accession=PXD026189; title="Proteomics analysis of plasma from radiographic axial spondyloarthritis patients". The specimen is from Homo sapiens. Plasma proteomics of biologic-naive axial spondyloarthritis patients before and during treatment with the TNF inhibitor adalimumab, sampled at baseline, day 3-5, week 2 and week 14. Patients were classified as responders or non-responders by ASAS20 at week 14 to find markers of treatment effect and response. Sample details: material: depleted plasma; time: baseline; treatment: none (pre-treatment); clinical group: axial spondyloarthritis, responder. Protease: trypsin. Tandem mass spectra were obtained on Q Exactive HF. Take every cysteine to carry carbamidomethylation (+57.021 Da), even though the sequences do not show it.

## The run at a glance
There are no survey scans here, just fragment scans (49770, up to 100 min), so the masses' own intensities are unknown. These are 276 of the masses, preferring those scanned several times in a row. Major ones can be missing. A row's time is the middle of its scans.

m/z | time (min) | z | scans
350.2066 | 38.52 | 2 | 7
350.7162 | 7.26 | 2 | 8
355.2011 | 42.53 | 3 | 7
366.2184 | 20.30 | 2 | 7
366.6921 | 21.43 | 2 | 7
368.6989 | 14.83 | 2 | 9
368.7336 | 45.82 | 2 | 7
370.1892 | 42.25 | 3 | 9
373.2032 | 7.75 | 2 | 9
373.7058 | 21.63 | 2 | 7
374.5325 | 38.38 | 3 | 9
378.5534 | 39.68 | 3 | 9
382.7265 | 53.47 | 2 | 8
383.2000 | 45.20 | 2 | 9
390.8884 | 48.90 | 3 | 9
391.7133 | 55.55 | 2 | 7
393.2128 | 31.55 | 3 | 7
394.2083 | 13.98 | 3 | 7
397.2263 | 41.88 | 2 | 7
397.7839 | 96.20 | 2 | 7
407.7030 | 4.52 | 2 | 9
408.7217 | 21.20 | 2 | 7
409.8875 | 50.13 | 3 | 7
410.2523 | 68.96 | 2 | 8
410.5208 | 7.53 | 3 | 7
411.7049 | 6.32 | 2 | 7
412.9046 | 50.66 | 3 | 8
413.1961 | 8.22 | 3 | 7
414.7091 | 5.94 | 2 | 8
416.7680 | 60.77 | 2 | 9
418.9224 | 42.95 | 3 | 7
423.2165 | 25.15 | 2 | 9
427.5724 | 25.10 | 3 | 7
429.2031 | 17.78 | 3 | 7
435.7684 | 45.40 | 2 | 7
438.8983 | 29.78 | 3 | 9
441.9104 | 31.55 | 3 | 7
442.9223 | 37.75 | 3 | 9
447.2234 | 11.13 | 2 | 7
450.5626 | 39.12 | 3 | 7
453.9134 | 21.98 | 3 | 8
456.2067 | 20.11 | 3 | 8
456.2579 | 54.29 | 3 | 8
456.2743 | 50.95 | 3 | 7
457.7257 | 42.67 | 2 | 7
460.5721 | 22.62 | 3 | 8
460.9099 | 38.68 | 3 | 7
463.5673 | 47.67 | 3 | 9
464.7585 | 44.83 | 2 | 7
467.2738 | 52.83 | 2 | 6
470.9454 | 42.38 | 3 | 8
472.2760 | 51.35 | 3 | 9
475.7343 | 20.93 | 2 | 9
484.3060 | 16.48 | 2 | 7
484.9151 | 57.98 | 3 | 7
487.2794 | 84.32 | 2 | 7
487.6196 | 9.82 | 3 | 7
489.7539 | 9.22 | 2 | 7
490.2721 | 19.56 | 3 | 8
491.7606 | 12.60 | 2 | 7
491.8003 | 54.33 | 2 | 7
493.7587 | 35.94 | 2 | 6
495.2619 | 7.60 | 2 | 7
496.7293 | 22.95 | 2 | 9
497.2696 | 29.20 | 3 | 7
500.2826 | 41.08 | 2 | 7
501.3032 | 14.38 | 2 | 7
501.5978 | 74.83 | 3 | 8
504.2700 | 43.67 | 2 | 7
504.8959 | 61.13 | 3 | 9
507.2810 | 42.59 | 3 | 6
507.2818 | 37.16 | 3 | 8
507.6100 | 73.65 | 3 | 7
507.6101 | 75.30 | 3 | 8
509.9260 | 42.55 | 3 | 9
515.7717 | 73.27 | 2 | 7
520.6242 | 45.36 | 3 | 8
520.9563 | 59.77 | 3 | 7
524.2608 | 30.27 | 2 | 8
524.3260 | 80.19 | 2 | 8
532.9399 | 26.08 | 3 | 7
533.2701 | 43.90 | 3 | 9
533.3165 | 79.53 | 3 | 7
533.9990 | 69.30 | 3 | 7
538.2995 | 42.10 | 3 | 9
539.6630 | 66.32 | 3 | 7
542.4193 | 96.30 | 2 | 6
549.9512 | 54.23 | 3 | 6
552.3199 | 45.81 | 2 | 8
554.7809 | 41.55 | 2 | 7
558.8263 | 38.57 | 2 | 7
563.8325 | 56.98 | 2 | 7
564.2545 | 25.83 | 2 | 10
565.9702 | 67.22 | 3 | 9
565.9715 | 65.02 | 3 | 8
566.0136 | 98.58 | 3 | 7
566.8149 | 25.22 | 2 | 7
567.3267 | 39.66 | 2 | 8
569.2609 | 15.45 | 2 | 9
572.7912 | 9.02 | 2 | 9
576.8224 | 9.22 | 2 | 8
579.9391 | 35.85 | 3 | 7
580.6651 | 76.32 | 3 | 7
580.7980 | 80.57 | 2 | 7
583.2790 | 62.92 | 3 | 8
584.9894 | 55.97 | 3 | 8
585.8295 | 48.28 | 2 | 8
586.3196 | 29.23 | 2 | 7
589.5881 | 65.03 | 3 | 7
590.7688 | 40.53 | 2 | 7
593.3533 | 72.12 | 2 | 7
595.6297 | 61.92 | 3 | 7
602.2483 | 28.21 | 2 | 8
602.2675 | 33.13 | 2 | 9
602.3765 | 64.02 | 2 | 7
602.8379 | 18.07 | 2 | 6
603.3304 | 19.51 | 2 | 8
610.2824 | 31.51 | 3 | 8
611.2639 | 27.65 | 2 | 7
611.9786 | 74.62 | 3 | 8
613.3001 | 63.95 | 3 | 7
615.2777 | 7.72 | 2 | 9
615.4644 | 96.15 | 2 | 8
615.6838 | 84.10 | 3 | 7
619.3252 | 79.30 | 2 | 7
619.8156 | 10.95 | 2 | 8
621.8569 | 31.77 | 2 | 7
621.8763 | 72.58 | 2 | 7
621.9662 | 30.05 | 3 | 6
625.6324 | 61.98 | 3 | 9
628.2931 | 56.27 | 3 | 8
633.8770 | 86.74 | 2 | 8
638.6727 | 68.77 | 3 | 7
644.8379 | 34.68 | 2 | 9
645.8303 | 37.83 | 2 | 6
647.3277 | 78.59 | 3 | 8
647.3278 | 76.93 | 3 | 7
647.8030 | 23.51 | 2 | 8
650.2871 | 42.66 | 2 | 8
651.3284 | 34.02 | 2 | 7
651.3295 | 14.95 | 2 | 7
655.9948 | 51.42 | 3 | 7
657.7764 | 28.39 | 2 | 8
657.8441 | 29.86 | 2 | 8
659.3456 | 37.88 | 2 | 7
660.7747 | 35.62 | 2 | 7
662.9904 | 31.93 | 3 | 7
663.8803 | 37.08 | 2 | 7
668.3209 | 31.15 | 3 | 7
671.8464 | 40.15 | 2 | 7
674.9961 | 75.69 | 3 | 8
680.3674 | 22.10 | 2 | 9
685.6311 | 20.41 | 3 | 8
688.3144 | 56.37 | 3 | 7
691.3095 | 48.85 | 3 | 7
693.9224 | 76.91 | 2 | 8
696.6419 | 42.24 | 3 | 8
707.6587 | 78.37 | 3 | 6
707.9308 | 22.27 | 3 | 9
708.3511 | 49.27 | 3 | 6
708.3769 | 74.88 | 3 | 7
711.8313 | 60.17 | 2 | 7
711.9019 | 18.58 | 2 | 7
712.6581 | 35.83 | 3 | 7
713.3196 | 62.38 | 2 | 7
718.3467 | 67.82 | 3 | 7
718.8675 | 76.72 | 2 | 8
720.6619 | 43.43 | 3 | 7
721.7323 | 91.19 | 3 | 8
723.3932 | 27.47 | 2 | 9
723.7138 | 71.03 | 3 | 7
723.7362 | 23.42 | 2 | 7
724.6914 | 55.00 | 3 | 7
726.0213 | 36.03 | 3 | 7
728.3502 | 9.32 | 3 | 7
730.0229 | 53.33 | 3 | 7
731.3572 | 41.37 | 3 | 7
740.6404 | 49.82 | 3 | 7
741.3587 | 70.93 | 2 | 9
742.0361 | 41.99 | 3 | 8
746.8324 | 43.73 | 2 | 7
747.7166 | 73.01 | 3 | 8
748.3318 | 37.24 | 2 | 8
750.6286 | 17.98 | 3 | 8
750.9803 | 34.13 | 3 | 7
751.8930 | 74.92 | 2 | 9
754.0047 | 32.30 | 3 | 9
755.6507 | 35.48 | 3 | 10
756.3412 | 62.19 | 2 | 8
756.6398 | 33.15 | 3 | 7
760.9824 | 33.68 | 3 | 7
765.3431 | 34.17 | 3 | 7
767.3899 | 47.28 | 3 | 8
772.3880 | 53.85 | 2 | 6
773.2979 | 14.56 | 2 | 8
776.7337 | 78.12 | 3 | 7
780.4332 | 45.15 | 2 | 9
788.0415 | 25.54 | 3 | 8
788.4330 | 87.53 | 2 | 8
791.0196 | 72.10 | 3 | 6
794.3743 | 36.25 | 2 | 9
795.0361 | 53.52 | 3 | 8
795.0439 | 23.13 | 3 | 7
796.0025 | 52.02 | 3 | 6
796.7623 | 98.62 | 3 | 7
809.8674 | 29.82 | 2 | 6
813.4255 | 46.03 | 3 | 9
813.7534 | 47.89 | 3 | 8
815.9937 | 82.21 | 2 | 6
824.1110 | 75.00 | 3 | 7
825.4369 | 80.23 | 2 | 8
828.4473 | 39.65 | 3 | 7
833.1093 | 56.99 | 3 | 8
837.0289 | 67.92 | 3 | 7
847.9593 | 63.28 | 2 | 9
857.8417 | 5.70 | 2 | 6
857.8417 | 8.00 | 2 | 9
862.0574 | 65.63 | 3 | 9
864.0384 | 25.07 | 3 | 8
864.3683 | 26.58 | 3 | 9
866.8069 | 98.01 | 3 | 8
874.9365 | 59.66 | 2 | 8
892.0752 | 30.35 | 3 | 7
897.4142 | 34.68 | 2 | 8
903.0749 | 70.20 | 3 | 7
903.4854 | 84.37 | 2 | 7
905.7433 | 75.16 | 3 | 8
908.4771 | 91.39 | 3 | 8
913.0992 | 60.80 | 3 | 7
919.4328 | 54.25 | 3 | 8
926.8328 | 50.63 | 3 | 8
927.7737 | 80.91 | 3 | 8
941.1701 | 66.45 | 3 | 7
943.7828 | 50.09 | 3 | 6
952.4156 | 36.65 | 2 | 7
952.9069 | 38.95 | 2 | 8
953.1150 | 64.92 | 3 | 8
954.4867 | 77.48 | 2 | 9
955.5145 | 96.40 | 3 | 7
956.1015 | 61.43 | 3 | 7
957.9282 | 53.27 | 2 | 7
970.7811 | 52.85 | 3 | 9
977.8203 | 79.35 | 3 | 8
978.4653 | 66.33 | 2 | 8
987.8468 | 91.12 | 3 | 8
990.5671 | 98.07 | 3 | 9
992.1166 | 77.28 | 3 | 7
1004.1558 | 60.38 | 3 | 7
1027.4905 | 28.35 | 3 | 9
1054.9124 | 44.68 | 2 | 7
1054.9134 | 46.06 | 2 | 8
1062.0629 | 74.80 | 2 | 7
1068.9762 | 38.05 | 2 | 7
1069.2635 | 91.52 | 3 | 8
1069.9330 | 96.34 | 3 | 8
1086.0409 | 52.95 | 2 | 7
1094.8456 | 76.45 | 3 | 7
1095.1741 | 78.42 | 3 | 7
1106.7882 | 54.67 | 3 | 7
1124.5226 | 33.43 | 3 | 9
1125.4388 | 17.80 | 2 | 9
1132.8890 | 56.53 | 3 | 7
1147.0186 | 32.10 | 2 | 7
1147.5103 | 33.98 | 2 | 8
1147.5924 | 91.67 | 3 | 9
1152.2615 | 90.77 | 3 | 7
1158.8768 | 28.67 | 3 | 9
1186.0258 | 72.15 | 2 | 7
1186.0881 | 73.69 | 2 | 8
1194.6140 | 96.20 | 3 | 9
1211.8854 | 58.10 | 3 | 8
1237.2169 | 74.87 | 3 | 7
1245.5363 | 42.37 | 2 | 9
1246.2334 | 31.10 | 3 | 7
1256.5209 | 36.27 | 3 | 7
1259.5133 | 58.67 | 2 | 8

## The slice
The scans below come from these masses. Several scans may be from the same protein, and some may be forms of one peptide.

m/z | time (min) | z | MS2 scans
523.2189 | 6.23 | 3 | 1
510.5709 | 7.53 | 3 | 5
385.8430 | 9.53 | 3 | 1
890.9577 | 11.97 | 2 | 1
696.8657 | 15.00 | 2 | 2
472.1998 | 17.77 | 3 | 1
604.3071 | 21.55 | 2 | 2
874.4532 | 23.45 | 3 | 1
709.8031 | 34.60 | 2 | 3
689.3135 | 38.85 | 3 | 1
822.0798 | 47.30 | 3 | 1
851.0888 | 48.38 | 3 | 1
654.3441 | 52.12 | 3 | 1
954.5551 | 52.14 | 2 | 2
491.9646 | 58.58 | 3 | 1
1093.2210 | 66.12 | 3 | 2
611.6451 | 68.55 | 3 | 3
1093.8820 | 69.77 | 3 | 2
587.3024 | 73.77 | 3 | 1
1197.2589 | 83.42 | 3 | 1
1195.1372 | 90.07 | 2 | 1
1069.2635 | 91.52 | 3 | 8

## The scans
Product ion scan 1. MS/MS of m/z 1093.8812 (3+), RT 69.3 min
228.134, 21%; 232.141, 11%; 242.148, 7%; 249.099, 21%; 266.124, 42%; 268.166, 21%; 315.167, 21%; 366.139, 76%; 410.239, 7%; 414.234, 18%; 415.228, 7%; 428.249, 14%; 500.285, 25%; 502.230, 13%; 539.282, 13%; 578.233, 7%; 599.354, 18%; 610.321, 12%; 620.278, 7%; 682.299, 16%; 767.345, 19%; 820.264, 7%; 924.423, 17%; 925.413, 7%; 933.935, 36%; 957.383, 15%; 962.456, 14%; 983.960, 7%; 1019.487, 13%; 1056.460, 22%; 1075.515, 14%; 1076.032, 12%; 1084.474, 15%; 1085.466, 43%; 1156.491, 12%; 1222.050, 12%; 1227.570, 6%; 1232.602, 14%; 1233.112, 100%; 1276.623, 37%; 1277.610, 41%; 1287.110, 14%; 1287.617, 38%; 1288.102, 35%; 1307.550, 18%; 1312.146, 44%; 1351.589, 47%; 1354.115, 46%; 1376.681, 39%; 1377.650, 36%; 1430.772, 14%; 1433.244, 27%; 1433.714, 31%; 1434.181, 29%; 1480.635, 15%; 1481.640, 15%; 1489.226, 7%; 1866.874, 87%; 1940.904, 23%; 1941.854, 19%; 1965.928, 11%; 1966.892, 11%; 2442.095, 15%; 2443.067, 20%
First choice: VSVQLEASPAFLAVPVEKEQAPHCICAN(deam)GR selected as M+1
ID confidence: 90%
Fragment matches: 1233.11 (y22 2+), 1866.87 (y16), 1312.15 (y24 2+), 1085.47 (y9), 1376.68 (y25 2+), 1276.62 (y23 2+), 933.94 (y16 2+), 500.29 (internal-PAFLA), 268.17 (b3-H2O), 315.17 (internal-SVQ), 414.23 (b4), 599.35 (internal-PAFLAV), 1075.52 (y19 2+), 428.25 (internal-SVQL), 1156.49 (y10), 1965.93 (y17), 232.14 (y2), 925.41 (y16-NH3 2+), 578.23 (y5)

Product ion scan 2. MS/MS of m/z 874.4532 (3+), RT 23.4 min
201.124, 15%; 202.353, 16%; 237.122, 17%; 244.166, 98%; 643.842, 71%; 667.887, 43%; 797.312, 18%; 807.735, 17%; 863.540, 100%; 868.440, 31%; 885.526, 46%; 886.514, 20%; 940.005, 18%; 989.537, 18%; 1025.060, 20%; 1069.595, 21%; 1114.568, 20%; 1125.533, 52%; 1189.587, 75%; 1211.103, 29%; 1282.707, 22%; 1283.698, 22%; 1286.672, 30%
First choice: SLNEEAVKKDN(deam)SVHWERPQ(deam)KPK
ID confidence: 70%
Fragment matches: 244.17 (y2), 1189.59 (b20 2+), 1125.53 (b19 2+), 868.44 (precursor-H2O 3+), 1211.10 (y20 2+), 1069.60 (y8), 1025.06 (y17 2+), 1114.57 (b10), 940.01 (y15 2+), 989.54 (y16 2+), 201.12 (b2)

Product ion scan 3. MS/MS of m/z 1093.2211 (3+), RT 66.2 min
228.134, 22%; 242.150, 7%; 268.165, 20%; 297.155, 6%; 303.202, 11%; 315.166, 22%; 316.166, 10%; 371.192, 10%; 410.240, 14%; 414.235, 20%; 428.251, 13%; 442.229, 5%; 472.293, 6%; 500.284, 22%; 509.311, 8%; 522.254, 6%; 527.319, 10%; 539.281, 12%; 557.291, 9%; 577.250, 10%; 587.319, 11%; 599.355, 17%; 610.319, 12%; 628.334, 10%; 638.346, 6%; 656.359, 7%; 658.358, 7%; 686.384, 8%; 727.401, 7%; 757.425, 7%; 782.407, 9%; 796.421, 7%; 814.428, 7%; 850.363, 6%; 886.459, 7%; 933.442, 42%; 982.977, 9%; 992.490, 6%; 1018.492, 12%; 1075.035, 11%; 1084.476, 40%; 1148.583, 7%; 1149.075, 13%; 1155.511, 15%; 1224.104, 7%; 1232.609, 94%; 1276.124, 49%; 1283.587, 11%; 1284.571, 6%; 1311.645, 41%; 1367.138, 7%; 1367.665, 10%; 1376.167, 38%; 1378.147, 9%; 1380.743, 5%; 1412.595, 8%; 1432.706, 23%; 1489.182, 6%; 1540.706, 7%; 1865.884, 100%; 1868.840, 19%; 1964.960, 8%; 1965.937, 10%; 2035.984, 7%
First choice: VSVQLEASPAFLAVPVEKEQAPHCICANGR
ID confidence: 99%
Fragment matches: 1865.88 (y16), 1232.61 (y22 2+), 1276.12 (y23 2+), 933.44 (y16 2+), 1311.65 (y24 2+), 1084.48 (y9), 1376.17 (y25 2+), 1432.71 (y26 2+), 315.17 (internal-SVQ), 500.28 (internal-PAFLA), 228.13 (internal-VQ), 268.17 (b3-H2O), 414.24 (b4), 599.36 (internal-PAFLAV), 1155.51 (y10), 428.25 (internal-SVQL), 1149.08 (y20 2+ isotope), 1018.49 (y18 2+), 1283.59 (y11), 1075.04 (y19 2+), 1367.67 (y25-NH3 2+), 527.32 (b5), 577.25 (y5), 371.19 (internal-QLE), 316.17 (internal-PAF), 982.98 (y17 2+), 1412.60 (y12), 509.31 (b5-H2O), 1964.96 (y17), 727.40 (b7), 1224.10 (y22-NH3 2+), 1148.58 (y20 2+), 1540.71 (y13), 2035.98 (y18), 796.42 (b8-H2O), 656.36 (b6), 814.43 (b8), 242.15 (internal-QL), 297.16 (internal-QAP), 638.35 (b6-H2O), 850.36 (y7), 442.23 (internal-QLEA)

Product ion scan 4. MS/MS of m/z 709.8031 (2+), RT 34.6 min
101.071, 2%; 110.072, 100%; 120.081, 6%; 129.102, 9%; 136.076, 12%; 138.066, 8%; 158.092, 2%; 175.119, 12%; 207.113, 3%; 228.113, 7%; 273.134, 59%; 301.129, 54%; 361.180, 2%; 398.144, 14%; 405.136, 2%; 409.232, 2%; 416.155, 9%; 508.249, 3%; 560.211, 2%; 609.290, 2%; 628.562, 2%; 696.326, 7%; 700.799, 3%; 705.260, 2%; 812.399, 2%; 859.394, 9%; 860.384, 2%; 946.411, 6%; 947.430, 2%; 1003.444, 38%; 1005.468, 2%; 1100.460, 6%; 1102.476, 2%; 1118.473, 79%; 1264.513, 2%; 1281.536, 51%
First choice: HYDGSYSTFGER
ID confidence: 99%
Fragment matches: 110.07 (imm(H)), 1118.47 (y10), 273.13 (a2), 301.13 (b2), 1281.54 (y11), 1003.44 (y9), 398.14 (b3-H2O), 136.08 (imm(Y)), 175.12 (y1), 859.39 (y7), 416.16 (b3), 696.33 (y6), 120.08 (imm(F)), 1100.46 (y10-H2O), 946.41 (y8), 508.25 (y4), 700.80 (precursor-H2O 2+), 560.21 (b5), 705.26 (b6-H2O), 609.29 (y5), 1264.51 (y11-NH3), 361.18 (y3), 158.09 (y1-NH3)

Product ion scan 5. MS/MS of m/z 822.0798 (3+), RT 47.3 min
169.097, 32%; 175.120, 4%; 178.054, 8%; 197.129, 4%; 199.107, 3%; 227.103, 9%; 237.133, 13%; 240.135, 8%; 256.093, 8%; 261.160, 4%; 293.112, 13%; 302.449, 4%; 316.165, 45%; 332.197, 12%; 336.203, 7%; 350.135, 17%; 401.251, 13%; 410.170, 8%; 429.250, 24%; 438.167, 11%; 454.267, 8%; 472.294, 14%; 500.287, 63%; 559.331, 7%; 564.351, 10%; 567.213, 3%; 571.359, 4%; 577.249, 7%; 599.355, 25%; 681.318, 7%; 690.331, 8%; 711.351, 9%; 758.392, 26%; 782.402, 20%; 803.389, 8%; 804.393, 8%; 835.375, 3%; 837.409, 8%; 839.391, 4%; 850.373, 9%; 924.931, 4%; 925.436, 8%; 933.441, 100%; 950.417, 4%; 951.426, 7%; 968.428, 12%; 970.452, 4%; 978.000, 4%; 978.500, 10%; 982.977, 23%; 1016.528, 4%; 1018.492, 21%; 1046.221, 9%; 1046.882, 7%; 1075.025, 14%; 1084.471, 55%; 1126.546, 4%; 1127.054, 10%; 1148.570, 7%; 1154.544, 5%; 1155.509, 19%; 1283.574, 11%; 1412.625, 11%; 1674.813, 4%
Relative to scan 3, the neutral mass is about 813.42 Da lighter. Recurring here: scan 3's y10, y11, y12, y16 2+, y17 2+, y18 2+, y19 2+ and y20 2+.
First choice: PAFLAVPVEKEQAPHCICANGR
ID confidence: 99%
Fragment matches: 933.44 (y16 2+), 500.29 (b5), 1084.47 (y9), 316.17 (b3), 169.10 (b2), 599.36 (b6), 429.25 (b4), 982.98 (y17 2+), 1018.49 (y18 2+), 1155.51 (y10), 472.29 (a5), 1075.03 (y19 2+), 401.25 (a4), 332.20 (internal-AFL), 1412.63 (y12), 1283.57 (y11), 850.37 (y7), 925.44 (y16-NH3 2+ isotope), 690.33 (y6), 454.27 (internal-PVEK), 1148.57 (y20 2+), 577.25 (y5), 924.93 (y16-NH3 2+), 175.12 (y1), 261.16 (internal-FL), 571.36 (a6), 197.13 (internal-VP), 835.38 (y14 2+)

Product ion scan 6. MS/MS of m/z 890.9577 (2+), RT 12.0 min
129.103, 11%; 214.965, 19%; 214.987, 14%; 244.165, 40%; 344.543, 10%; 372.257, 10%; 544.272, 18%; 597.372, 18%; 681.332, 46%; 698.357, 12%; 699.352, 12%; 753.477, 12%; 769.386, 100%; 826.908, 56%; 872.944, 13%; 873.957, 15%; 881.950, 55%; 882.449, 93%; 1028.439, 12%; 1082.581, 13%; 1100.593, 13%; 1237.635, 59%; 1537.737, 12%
First choice: KDNSVHW(diox)ERPQKPK
ID confidence: 90%
Fragment matches: 769.39 (b12 2+), 882.45 (precursor-NH3 2+), 1237.64 (y9), 826.91 (y13 2+), 881.95 (precursor-H2O 2+), 681.33 (b6), 244.17 (y2), 544.27 (b5), 597.37 (y5), 1082.58 (y8-H2O), 1100.59 (y8), 1537.74 (b12), 1028.44 (b8), 753.48 (y6), 129.10 (y1-H2O), 372.26 (y3)

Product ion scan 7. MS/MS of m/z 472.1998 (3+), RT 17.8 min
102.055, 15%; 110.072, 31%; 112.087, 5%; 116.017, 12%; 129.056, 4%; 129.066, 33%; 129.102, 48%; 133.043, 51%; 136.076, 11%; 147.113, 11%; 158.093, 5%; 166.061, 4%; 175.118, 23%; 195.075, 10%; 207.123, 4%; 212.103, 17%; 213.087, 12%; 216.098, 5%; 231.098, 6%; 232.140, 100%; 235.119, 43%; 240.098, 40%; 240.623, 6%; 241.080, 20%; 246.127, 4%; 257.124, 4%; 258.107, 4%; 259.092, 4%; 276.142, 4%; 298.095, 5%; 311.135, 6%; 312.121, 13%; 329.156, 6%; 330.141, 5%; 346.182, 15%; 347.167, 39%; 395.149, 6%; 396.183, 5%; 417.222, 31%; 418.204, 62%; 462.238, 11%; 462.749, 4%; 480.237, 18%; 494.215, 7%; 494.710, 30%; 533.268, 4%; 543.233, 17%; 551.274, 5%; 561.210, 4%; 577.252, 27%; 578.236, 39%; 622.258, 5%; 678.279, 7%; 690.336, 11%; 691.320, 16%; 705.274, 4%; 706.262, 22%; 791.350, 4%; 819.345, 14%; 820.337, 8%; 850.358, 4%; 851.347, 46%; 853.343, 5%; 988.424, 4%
First choice: EQ(deam)APHCICAN(deam)GR
ID confidence: 80%
Fragment matches: 232.14 (y2), 418.20 (y4), 133.04 (imm(C(cam))), 851.35 (y7), 235.12 (internal-PH), 347.17 (y3), 578.24 (y5), 110.07 (imm(H)), 494.71 (y8 2+), 175.12 (y1), 706.26 (b6-H2O), 241.08 (b2-H2O), 543.23 (y9 2+), 691.32 (y6), 102.06 (a1), 819.35 (b7-H2O), 312.12 (b3-H2O), 231.10 (a2), 329.16 (y3-H2O), 395.15 (internal-PHC), 330.14 (y3-NH3), 158.09 (y1-NH3), 298.10 (internal-HC), 112.09 (imm(R-NH3)), 561.21 (y5-NH3), 207.12 (internal-PH-CO), 259.09 (b2)

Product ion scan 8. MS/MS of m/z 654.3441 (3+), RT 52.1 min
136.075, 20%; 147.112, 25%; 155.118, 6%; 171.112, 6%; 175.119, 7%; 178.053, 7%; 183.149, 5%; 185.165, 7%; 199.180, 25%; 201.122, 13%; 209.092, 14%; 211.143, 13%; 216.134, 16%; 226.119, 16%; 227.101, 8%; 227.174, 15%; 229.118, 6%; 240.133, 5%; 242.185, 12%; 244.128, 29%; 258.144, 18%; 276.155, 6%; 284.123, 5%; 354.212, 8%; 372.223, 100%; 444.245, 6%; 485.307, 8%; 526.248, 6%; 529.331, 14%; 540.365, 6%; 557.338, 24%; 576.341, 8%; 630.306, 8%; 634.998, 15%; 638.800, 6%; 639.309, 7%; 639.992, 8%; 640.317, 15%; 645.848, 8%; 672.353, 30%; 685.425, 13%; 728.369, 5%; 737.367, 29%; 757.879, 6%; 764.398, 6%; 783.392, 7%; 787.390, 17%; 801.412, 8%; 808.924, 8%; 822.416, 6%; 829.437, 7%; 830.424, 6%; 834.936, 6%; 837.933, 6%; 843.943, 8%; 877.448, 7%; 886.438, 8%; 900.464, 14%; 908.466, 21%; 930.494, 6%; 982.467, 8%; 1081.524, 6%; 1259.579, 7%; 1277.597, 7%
First choice: no reliable match

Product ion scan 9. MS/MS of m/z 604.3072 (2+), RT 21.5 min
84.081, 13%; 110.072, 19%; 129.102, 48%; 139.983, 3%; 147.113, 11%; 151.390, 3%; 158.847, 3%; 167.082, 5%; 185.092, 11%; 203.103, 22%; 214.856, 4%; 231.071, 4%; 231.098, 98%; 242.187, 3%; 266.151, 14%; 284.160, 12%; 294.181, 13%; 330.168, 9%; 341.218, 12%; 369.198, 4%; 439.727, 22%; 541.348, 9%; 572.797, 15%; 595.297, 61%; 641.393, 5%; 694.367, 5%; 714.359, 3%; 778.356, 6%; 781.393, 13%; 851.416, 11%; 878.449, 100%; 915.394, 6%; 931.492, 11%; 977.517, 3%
First choice: TEVPSVPEHGR
ID confidence: 99%
Fragment matches: 878.45 (y8), 231.10 (b2), 595.30 (y5), 203.10 (a2), 439.73 (y8 2+), 110.07 (imm(H)), 266.15 (internal-VPS-H2O), 781.39 (y7), 284.16 (internal-VPS), 185.09 (internal-PS), 330.17 (b3), 167.08 (internal-PS-H2O), 694.37 (y6), 369.20 (y3), 977.52 (y9)

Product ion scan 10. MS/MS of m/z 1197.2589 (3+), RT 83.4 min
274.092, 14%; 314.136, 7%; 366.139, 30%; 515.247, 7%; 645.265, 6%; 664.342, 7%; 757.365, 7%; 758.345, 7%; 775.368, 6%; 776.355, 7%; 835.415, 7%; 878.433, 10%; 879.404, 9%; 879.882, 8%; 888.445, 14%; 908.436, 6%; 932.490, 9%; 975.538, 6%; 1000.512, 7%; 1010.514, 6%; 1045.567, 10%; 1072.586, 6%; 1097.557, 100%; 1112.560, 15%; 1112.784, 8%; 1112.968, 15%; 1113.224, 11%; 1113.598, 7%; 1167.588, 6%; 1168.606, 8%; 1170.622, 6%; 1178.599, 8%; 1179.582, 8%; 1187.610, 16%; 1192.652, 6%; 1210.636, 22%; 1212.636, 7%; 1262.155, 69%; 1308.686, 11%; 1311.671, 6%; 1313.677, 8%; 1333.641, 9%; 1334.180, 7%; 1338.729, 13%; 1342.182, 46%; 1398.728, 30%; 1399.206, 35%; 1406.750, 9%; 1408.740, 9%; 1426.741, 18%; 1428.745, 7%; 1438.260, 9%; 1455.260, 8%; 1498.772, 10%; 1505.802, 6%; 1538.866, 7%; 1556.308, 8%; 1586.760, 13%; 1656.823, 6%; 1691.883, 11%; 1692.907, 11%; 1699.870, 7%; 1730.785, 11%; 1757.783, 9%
First choice: ETTFNSLLCPSGGEVSEELSLKLPPNVVEESAR selected as M+1
ID confidence: 80%
Next best: ETTFN(deam)SLLCPSGGEVSEELSLKLPPNVVEESAR - 5%
The extra dalton could be deamidation or an isotope peak.
Fragment matches (first sequence): 1097.56 (y10), 1262.16 (y24 2+), 1342.18 (y25 2+), 1398.73 (y26 2+), 1210.64 (y11), 888.45 (b8-H2O), 1338.73 (y12), 1498.77 (y28 2+), 1333.64 (y25-NH3 2+), 1455.26 (y27 2+), 314.14 (b3-H2O), 1000.51 (y9), 776.36 (b7-NH3), 1538.87 (y14), 1192.65 (y11-H2O), 775.37 (b7-H2O)

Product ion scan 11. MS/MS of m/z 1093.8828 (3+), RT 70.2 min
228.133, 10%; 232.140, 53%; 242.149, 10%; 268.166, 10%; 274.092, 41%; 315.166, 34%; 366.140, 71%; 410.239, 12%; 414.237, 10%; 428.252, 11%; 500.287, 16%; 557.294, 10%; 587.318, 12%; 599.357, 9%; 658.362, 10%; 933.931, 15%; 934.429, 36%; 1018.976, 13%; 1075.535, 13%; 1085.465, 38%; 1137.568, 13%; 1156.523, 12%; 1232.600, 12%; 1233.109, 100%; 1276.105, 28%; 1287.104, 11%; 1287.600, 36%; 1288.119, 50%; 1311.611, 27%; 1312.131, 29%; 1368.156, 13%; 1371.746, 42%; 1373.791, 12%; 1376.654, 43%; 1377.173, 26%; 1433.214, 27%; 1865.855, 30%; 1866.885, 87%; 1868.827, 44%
First choice: VSVQLEASPAFLAVPVEKEQAPHCICAN(deam)GR selected as M+1
ID confidence: 90%
Fragment matches: 1233.11 (y22 2+), 1866.89 (y16), 232.14 (y2), 1376.65 (y25 2+), 1085.47 (y9), 934.43 (y16 2+ isotope), 315.17 (internal-SVQ), 1312.13 (y24 2+), 1433.21 (y26 2+), 500.29 (internal-PAFLA), 933.93 (y16 2+), 1368.16 (y25-NH3 2+), 1018.98 (y18 2+), 1075.54 (y19 2+), 428.25 (internal-SVQL), 414.24 (b4), 228.13 (internal-VQ), 242.15 (internal-QL), 268.17 (b3-H2O), 599.36 (internal-PAFLAV)

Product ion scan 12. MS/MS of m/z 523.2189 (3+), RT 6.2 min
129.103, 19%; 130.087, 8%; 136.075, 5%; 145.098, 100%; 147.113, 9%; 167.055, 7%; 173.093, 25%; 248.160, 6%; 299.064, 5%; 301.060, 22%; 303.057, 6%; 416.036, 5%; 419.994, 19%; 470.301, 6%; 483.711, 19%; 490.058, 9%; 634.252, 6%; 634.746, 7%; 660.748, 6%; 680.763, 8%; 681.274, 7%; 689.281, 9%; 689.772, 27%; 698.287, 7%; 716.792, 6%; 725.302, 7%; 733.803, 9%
First choice: TAQEGDHGSHVYTK + a calcium ion in place of two protons (+37.947 Da) (site open)
ID confidence: 40%
Fragment matches: 145.10 (a2), 689.77 (y12-NH3 2+), 173.09 (b2), 129.10 (y1-H2O), 733.80 (y13 2+), 689.28 (y12-H2O 2+), 147.11 (y1), 130.09 (y1-NH3), 698.29 (y12 2+), 725.30 (y13-NH3 2+), 634.25 (y11 2+), 660.75 (b12 2+), 248.16 (y2), 136.08 (imm(Y))

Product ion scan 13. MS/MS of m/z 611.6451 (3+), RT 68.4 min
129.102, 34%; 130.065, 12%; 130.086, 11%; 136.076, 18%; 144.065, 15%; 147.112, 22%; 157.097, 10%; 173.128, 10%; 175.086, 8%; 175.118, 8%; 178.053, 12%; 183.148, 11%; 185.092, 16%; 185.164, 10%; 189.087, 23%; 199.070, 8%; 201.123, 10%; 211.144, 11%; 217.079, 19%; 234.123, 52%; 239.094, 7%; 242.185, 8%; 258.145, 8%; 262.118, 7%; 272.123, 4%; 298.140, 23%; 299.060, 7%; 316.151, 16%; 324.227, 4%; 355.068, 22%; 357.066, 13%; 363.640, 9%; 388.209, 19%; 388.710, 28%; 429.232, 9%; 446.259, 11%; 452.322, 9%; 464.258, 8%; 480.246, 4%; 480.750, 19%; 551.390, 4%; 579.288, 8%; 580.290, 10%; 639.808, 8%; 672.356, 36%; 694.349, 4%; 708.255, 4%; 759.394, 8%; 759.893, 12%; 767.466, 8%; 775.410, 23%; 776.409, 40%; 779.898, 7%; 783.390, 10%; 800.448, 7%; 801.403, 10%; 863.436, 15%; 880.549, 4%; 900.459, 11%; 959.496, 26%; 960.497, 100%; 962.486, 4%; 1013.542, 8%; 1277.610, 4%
First choice: DTVIKPLLVEPEGLEK with an iron(III) ion in place of three protons (+52.911 Da) (unlocalised)
ID confidence: 90%
Fragment matches: 672.36 (y6), 129.10 (y1-H2O), 298.14 (b3-H2O), 189.09 (a2), 147.11 (y1), 217.08 (b2), 316.15 (b3), 759.89 (y13 2+ isotope), 446.26 (y4), 130.09 (y1-NH3), 452.32 (internal-IKPL), 429.23 (b4), 759.39 (y13 2+), 258.15 (y2-H2O), 767.47 (b7), 199.07 (b2-H2O), 880.55 (b8), 324.23 (internal-PLL), 694.35 (b12 2+)

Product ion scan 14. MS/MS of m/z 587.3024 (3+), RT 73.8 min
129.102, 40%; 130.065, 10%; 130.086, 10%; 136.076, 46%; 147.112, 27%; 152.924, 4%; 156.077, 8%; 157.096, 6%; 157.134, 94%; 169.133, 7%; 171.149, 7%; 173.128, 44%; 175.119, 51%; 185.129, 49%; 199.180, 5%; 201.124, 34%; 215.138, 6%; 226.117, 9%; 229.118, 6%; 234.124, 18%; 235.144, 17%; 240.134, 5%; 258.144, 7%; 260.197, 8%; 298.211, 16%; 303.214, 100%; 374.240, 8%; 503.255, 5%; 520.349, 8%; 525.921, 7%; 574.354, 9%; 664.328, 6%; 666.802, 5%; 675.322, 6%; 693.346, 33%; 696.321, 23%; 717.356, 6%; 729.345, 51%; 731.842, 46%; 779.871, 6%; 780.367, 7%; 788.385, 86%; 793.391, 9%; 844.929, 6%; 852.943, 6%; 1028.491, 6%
First choice: ALLAYAFALAGNQDKR + a potassium ion in place of a proton (+37.956 Da) (site open)
ID confidence: 40%
Fragment matches: 303.21 (y2), 157.13 (a2), 788.39 (y14 2+), 175.12 (y1), 185.13 (b2), 731.84 (y13 2+), 136.08 (imm(Y)), 696.32 (y12 2+), 298.21 (b3), 793.39 (b15 2+), 780.37 (y14-NH3 2+ isotope), 844.93 (y15 2+), 779.87 (y14-NH3 2+)

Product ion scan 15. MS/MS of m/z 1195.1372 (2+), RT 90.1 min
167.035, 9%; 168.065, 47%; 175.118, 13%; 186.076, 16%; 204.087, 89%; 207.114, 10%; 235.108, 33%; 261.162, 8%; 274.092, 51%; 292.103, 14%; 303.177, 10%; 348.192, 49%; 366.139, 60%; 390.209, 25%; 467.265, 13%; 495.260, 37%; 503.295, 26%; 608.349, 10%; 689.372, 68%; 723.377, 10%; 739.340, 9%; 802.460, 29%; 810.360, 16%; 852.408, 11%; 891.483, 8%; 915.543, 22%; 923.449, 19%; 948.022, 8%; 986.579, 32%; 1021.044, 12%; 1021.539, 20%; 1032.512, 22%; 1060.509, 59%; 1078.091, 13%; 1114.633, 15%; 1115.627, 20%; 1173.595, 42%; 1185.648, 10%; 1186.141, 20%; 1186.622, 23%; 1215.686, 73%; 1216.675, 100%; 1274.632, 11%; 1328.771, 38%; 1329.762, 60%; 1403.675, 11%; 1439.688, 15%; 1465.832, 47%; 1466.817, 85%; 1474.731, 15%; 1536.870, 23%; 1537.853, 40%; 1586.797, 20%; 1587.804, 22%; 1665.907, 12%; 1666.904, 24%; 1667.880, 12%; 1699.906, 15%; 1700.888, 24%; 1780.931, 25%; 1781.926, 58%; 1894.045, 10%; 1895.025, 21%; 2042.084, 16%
First choice: AYIFIDEAHITQ(deam)ALIWLSQR
ID confidence: 98%
Fragment matches: 1216.68 (y10), 1466.82 (y12), 689.37 (y5), 1329.76 (y11), 1060.51 (b9), 1781.93 (y15), 348.19 (b3), 1173.60 (b10), 1537.85 (y13), 495.26 (b4), 235.11 (b2), 986.58 (y8), 802.46 (y6), 503.30 (y4), 390.21 (y3), 1700.89 (b15), 1666.90 (y14), 1186.62 (precursor-NH3 2+), 915.54 (y7), 1587.80 (b14), 1032.51 (a9), 1895.03 (y16), 1186.14 (precursor-H2O 2+), 1021.54 (y17 2+), 1115.63 (y9), 923.45 (b8), 2042.08 (y17), 1474.73 (b13), 1078.09 (y18 2+), 175.12 (y1), 467.27 (a4), 852.41 (b7), 1403.68 (b12), 1274.63 (b11), 608.35 (b5), 723.38 (b6), 207.11 (a2), 303.18 (y2), 948.02 (y16 2+), 261.16 (internal-IF)

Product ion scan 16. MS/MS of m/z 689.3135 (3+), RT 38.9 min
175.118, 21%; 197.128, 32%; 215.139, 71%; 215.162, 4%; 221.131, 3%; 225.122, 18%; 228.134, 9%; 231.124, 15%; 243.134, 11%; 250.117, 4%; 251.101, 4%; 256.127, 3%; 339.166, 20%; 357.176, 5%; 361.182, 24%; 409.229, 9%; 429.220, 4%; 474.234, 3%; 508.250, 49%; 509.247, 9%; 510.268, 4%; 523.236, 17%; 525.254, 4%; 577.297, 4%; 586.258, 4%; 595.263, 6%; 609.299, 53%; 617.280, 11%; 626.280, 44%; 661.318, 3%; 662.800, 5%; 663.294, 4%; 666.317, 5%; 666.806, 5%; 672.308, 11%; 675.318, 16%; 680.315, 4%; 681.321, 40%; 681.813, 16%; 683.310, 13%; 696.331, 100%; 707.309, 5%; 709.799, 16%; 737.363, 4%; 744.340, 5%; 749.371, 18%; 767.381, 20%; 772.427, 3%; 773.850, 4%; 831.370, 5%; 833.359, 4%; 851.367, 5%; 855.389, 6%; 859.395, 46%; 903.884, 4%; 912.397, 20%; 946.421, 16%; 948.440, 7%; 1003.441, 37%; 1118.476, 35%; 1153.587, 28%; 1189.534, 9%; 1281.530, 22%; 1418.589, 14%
Compared with scan 4, the neutral mass is about 647.33 Da heavier. Shared peaks include scan 4's y4, y5, y6, y7, y8, y9, y10 and y11. Moved by the same mass: that scan's b2 to 948.44 (b7 here).
First choice: Q(deam)LNYKHYDGSYSTFGER
ID confidence: 99%
Fragment matches: 696.33 (y6), 215.14 (a2), 609.30 (y5), 508.25 (y4), 859.40 (y7), 1003.44 (y9), 1118.48 (y10), 361.18 (y3), 1281.53 (y11), 175.12 (y1), 339.17 (b3-H2O), 767.38 (b6-H2O), 912.40 (y15 2+), 225.12 (b2-H2O), 523.24 (b8-H2O 2+), 946.42 (y8), 709.80 (y12 2+), 1418.59 (y12), 683.31 (precursor-H2O 3+), 243.13 (b2), 1189.53 (b10-H2O), 228.13 (internal-LN), 948.44 (b7), 855.39 (y14 2+), 595.26 (b10-H2O 2+), 357.18 (b3), 773.85 (y13 2+), 903.88 (y15-NH3 2+), 429.22 (internal-YKH), 251.10 (internal-SY)

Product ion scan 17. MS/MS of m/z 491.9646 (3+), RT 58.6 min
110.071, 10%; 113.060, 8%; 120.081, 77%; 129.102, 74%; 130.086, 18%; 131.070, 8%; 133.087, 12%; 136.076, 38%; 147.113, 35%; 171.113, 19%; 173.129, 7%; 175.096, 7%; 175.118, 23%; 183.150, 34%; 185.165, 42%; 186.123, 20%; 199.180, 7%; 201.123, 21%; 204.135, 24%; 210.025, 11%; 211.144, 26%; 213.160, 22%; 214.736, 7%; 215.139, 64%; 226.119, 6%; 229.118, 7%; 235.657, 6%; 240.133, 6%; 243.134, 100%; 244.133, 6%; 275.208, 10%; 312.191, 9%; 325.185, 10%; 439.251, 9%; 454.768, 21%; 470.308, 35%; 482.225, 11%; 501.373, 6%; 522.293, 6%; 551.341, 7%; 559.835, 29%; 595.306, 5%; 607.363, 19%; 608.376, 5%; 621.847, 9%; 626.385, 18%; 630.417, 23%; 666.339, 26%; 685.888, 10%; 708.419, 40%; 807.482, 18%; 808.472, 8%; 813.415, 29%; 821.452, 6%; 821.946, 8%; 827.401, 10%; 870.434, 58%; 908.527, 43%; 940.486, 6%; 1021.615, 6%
First choice: LEIPLTVTHPVVR
ID confidence: 99%
Fragment matches: 243.13 (b2), 215.14 (a2), 908.53 (y8), 708.42 (y6), 470.31 (y4), 559.84 (y10 2+), 175.12 (y1), 454.77 (y8 2+), 607.36 (y5), 807.48 (y7), 110.07 (imm(H)), 312.19 (internal-PLT), 235.66 (y4 2+), 1021.62 (y9)

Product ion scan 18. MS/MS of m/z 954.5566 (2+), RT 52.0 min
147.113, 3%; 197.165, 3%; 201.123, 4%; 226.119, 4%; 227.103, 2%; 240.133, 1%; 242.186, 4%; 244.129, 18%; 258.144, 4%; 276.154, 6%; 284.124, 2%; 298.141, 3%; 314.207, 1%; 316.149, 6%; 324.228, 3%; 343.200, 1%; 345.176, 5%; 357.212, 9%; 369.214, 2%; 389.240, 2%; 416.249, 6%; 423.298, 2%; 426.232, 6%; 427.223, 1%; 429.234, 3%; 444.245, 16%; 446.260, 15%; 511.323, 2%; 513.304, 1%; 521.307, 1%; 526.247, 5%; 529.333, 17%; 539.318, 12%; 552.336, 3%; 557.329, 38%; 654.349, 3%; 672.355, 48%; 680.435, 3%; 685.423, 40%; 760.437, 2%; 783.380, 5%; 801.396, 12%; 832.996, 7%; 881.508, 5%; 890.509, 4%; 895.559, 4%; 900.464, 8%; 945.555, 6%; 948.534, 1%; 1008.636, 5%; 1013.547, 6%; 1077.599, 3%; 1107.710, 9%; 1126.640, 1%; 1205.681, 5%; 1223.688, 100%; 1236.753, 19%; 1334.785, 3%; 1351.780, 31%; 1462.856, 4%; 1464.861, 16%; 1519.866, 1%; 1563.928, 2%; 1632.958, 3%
Relative to scan 13, this peptide measures about 75.19 Da heavier. The peaks in common include that scan's y1, y4 and y6.
First choice: KDTVIKPLLVEPEGLEK
ID confidence: 99%
Fragment matches: 1223.69 (y11), 672.36 (y6), 685.42 (b6), 557.33 (b5), 1351.78 (y12), 1236.75 (b11), 244.13 (b2), 529.33 (a5), 444.25 (b4), 1464.86 (y13), 446.26 (y4), 539.32 (b5-H2O), 801.40 (y7), 1107.71 (b10), 900.46 (y8), 833.00 (y15 2+), 1013.55 (y9), 945.56 (precursor-H2O 2+), 416.25 (a4), 316.15 (internal-DTV), 426.23 (b4-H2O), 276.15 (y2), 1008.64 (b9), 526.25 (internal-PEGLE), 345.18 (b3), 1205.68 (y11-H2O), 881.51 (b16 2+), 783.38 (y7-H2O), 201.12 (internal-TV), 895.56 (b8), 226.12 (b2-H2O), 1462.86 (b13), 890.51 (y16 2+), 258.14 (y2-H2O), 242.19 (internal-IK), 1632.96 (b15), 654.35 (y6-H2O), 429.23 (y4-NH3), 552.34 (internal-PLLVE), 147.11 (y1), 298.14 (internal-DTV-H2O), 324.23 (internal-PLL), 227.10 (b2-NH3), 760.44 (b14 2+), 1563.93 (y14), 284.12 (internal-PEG), 389.24 (y3), 423.30 (internal-PLLV), 1519.87 (b14), 1126.64 (y10), 314.21 (internal-TVI), 427.22 (b4-NH3)

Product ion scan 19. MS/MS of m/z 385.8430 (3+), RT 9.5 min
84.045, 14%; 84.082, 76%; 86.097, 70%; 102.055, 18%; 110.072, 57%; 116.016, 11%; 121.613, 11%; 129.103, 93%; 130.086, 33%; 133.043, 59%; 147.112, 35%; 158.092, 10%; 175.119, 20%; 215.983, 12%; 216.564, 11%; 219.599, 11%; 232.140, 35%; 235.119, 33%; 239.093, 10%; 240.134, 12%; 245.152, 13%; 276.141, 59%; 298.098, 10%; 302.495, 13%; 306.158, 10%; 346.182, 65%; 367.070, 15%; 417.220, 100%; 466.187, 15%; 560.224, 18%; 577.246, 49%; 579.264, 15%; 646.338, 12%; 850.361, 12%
Relative to scan 5, the neutral mass is about 1308.71 Da lighter. The peaks in common include that scan's y1, y5 and y7.
First choice: APHCICANGR
ID confidence: 99%
Fragment matches: 417.22 (y4), 86.10 (imm(L/I)), 346.18 (y3), 133.04 (imm(C(cam))), 110.07 (imm(H)), 577.25 (y5), 232.14 (y2), 235.12 (internal-PH), 175.12 (y1), 560.22 (y5-NH3), 579.26 (b5), 466.19 (b4), 850.36 (y7), 298.10 (internal-HC), 306.16 (b3), 158.09 (y1-NH3)

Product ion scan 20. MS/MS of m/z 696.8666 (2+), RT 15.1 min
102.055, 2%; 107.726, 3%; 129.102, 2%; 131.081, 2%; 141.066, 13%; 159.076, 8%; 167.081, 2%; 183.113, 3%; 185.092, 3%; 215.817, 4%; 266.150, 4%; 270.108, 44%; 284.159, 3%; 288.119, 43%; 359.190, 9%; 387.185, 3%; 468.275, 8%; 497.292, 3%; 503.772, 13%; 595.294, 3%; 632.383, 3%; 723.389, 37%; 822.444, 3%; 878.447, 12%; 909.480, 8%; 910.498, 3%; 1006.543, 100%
First choice: GTEVPSVPEHGRK
ID confidence: 99%
Fragment matches: 1006.54 (y9), 270.11 (b3-H2O), 288.12 (b3), 723.39 (y6), 141.07 (b2-H2O), 503.77 (y9 2+), 359.19 (a4), 909.48 (y8), 159.08 (b2), 266.15 (internal-VPS-H2O), 387.19 (b4), 284.16 (internal-VPS), 497.29 (y4), 185.09 (internal-PS), 822.44 (y7), 102.06 (imm(E)), 129.10 (y1-H2O), 131.08 (a2), 167.08 (internal-PS-H2O)

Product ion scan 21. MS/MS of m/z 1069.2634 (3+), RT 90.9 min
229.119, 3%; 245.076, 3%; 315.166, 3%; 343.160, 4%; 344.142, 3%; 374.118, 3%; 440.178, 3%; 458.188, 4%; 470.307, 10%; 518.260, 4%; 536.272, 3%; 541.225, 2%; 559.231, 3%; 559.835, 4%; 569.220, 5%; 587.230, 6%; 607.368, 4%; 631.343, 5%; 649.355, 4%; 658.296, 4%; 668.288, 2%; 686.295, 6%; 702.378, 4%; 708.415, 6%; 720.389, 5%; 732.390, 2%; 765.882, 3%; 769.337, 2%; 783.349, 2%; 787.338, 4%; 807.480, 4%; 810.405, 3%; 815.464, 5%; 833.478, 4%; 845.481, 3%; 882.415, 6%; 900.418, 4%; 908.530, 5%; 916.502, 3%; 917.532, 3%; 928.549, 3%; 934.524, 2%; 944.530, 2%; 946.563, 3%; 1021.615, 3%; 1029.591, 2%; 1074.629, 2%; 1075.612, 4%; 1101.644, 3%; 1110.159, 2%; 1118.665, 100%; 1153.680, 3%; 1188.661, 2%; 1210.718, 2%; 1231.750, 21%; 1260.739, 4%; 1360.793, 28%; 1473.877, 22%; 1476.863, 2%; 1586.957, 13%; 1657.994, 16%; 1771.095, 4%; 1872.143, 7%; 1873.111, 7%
Compared with scan 17, this peptide measures about 1731.90 Da heavier. Recurring here: scan 17's y4, y5, y6, y7, y8, y9 and y10 2+.
First choice: GGVEDEVTLSAYITIALLEIPLTVTHPVVR
ID confidence: 99%
Fragment matches: 1118.67 (y10), 1360.79 (y12), 1473.88 (y13), 1231.75 (y11), 1657.99 (y15), 1586.96 (y14), 470.31 (y4), 1872.14 (y17), 587.23 (b6), 686.30 (b7), 708.42 (y6), 882.42 (b9-H2O), 569.22 (b6-H2O), 908.53 (y8), 458.19 (b5), 343.16 (b4), 787.34 (b8), 607.37 (y5), 559.84 (y10 2+), 1771.10 (y16), 1260.74 (y23 2+), 807.48 (y7), 245.08 (internal-ED), 440.18 (b5-H2O), 1153.68 (y21 2+), 1101.64 (y10-NH3), 229.12 (internal-VE), 1021.62 (y9), 344.14 (internal-VED), 559.23 (a6), 374.12 (internal-EDE), 315.17 (a4), 769.34 (b8-H2O), 668.29 (b7-H2O), 1110.16 (y20 2+)

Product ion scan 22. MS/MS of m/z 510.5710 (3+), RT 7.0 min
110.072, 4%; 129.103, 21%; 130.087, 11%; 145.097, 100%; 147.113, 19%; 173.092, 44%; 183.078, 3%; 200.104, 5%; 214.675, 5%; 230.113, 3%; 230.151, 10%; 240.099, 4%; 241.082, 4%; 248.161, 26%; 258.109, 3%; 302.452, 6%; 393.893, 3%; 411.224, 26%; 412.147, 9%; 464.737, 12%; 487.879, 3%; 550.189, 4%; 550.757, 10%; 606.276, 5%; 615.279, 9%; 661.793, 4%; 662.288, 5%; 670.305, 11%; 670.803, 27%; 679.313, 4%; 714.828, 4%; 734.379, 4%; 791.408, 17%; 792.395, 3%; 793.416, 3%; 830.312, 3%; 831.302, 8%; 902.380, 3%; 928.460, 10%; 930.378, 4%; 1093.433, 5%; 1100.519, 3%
First choice: TAQEGDHGSHVYTK
ID confidence: 99%
Fragment matches: 145.10 (a2), 173.09 (b2), 670.80 (y12-NH3 2+), 411.22 (y3), 248.16 (y2), 129.10 (y1-H2O), 147.11 (y1), 791.41 (y7), 464.74 (y8 2+), 670.31 (y12-H2O 2+), 130.09 (y1-NH3), 928.46 (y8), 230.15 (y2-H2O), 550.76 (y10 2+), 615.28 (y11 2+), 200.10 (internal-AQ), 606.28 (y11-H2O 2+), 714.83 (y13 2+), 110.07 (imm(H)), 240.10 (internal-QE-H2O), 679.31 (y12 2+), 734.38 (y6), 1100.52 (y10), 258.11 (internal-QE), 230.11 (internal-QE-CO)

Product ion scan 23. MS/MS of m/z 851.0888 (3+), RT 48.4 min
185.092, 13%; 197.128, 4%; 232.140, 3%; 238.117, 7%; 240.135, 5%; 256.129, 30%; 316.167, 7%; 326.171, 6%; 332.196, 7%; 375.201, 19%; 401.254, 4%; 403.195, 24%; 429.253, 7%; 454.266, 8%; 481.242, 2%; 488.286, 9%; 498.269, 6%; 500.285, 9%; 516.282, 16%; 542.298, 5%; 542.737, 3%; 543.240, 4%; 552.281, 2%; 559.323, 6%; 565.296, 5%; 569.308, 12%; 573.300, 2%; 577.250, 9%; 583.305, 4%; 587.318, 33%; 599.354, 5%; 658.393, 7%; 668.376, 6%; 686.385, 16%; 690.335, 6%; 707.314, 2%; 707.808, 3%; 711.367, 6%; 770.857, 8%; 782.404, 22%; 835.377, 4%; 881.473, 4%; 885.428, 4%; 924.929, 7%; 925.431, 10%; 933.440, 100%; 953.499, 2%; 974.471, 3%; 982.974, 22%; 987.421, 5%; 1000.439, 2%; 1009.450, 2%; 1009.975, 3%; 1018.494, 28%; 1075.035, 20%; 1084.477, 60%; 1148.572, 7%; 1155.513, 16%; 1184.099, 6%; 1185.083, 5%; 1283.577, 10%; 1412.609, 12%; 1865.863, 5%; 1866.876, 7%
Relative to scan 5, the neutral mass is about 87.03 Da heavier. The peaks in common include scan 5's y11, y12, y14 2+, y16 2+, y17 2+, y18 2+, y19 2+ and y20 2+. Shifted by that mass: scan 5's b2 to 256.13 (b3 here), b3 to 403.20 (b4 here), b4 to 516.28 (b5 here), b5 to 587.32 (b6 here), b6 to 686.39 (b7 here).
First choice: SPAFLAVPVEKEQAPHCICANGR
ID confidence: 99%
Fragment matches: 933.44 (y16 2+), 1084.48 (y9), 587.32 (b6), 256.13 (b3), 1018.49 (y18 2+), 403.20 (b4), 982.97 (y17 2+), 1075.04 (y19 2+), 375.20 (a4), 686.39 (b7), 516.28 (b5), 1155.51 (y10), 185.09 (b2), 1412.61 (y12), 569.31 (b6-H2O), 925.43 (y16-NH3 2+ isotope), 1283.58 (y11), 577.25 (y5), 500.29 (internal-PAFLA), 488.29 (a5), 454.27 (internal-PVEK), 770.86 (y13 2+), 316.17 (internal-PAF), 332.20 (internal-AFL), 1866.88 (y16 isotope), 238.12 (b3-H2O), 658.39 (a7), 1148.57 (y20 2+), 924.93 (y16-NH3 2+), 498.27 (b5-H2O), 668.38 (b7-H2O), 559.32 (a6), 690.34 (y6), 326.17 (internal-PVE), 711.37 (internal-PVEKEQ), 987.42 (y8), 599.35 (internal-PAFLAV), 1865.86 (y16), 583.31 (internal-PVEKE), 835.38 (y14 2+), 543.24 (y9 2+ isotope), 197.13 (internal-VP), 542.74 (y9 2+), 232.14 (y2), 1009.98 (y18-NH3 2+)

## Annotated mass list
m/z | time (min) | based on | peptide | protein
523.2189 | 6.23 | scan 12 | TAQEGDHGSHVYTK with a calcium ion in place of two protons (+37.947 Da) (unlocalised) (only a guess) | A2M, if the peptide is right
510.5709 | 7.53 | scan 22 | TAQEGDHGSHVYTK | A2M
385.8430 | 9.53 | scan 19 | APHCICANGR | A2M
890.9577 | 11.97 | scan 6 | KDNSVHW(diox)ERPQKPK | A2M
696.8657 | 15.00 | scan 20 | GTEVPSVPEHGRK | A2M
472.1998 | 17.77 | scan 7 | EQ(deam)APHCICAN(deam)GR (uncertain) | A2M, if the peptide is right
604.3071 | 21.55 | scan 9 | TEVPSVPEHGR | A2M
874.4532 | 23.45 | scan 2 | SLNEEAVKKDN(deam)SVHWERPQ(deam)KPK (uncertain) | A2M, if the peptide is right
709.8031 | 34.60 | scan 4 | HYDGSYSTFGER | A2M
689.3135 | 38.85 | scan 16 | Q(deam)LNYKHYDGSYSTFGER | A2M
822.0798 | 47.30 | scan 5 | PAFLAVPVEKEQAPHCICANGR | A2M
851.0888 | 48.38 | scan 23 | SPAFLAVPVEKEQAPHCICANGR | A2M
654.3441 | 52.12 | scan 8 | no label | -
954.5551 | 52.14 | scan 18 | KDTVIKPLLVEPEGLEK | A2M
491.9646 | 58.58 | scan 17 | LEIPLTVTHPVVR | A2M
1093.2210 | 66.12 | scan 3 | VSVQLEASPAFLAVPVEKEQAPHCICANGR | A2M
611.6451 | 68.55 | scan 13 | DTVIKPLLVEPEGLEK, carrying an iron(III) ion in place of three protons (+52.911 Da) at an undetermined site | A2M
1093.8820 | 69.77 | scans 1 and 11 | VSVQLEASPAFLAVPVEKEQAPHCICAN(deam)GR selected as M+1 | A2M
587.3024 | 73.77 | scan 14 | ALLAYAFALAGNQDKR with a potassium ion in place of a proton (+37.956 Da) (unlocalised) (only a guess) | A2M, if the peptide is right
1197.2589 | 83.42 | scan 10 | ETTFNSLLCPSGGEVSEELSLKLPPNVVEESAR selected as M+1 (uncertain) | A2M
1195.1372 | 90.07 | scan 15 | AYIFIDEAHITQ(deam)ALIWLSQR | A2M
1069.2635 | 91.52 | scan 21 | GGVEDEVTLSAYITIALLEIPLTVTHPVVR | A2M

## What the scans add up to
- Scans 1, 3, 4, 5, 6, 9, 10, 11, 13, 15, 16, 17, 18, 19, 20, 21, 22 and 23: 16 peptides of Alpha-2-macroglobulin (A2M, P01023). These scans cover residues 824-853, 884-945, 1015-1031, 1054-1073, 1093-1122, 1134-1147 and 1177-1190 of its 1474 residues. Scans 2, 7, 12 and 14 may belong here too.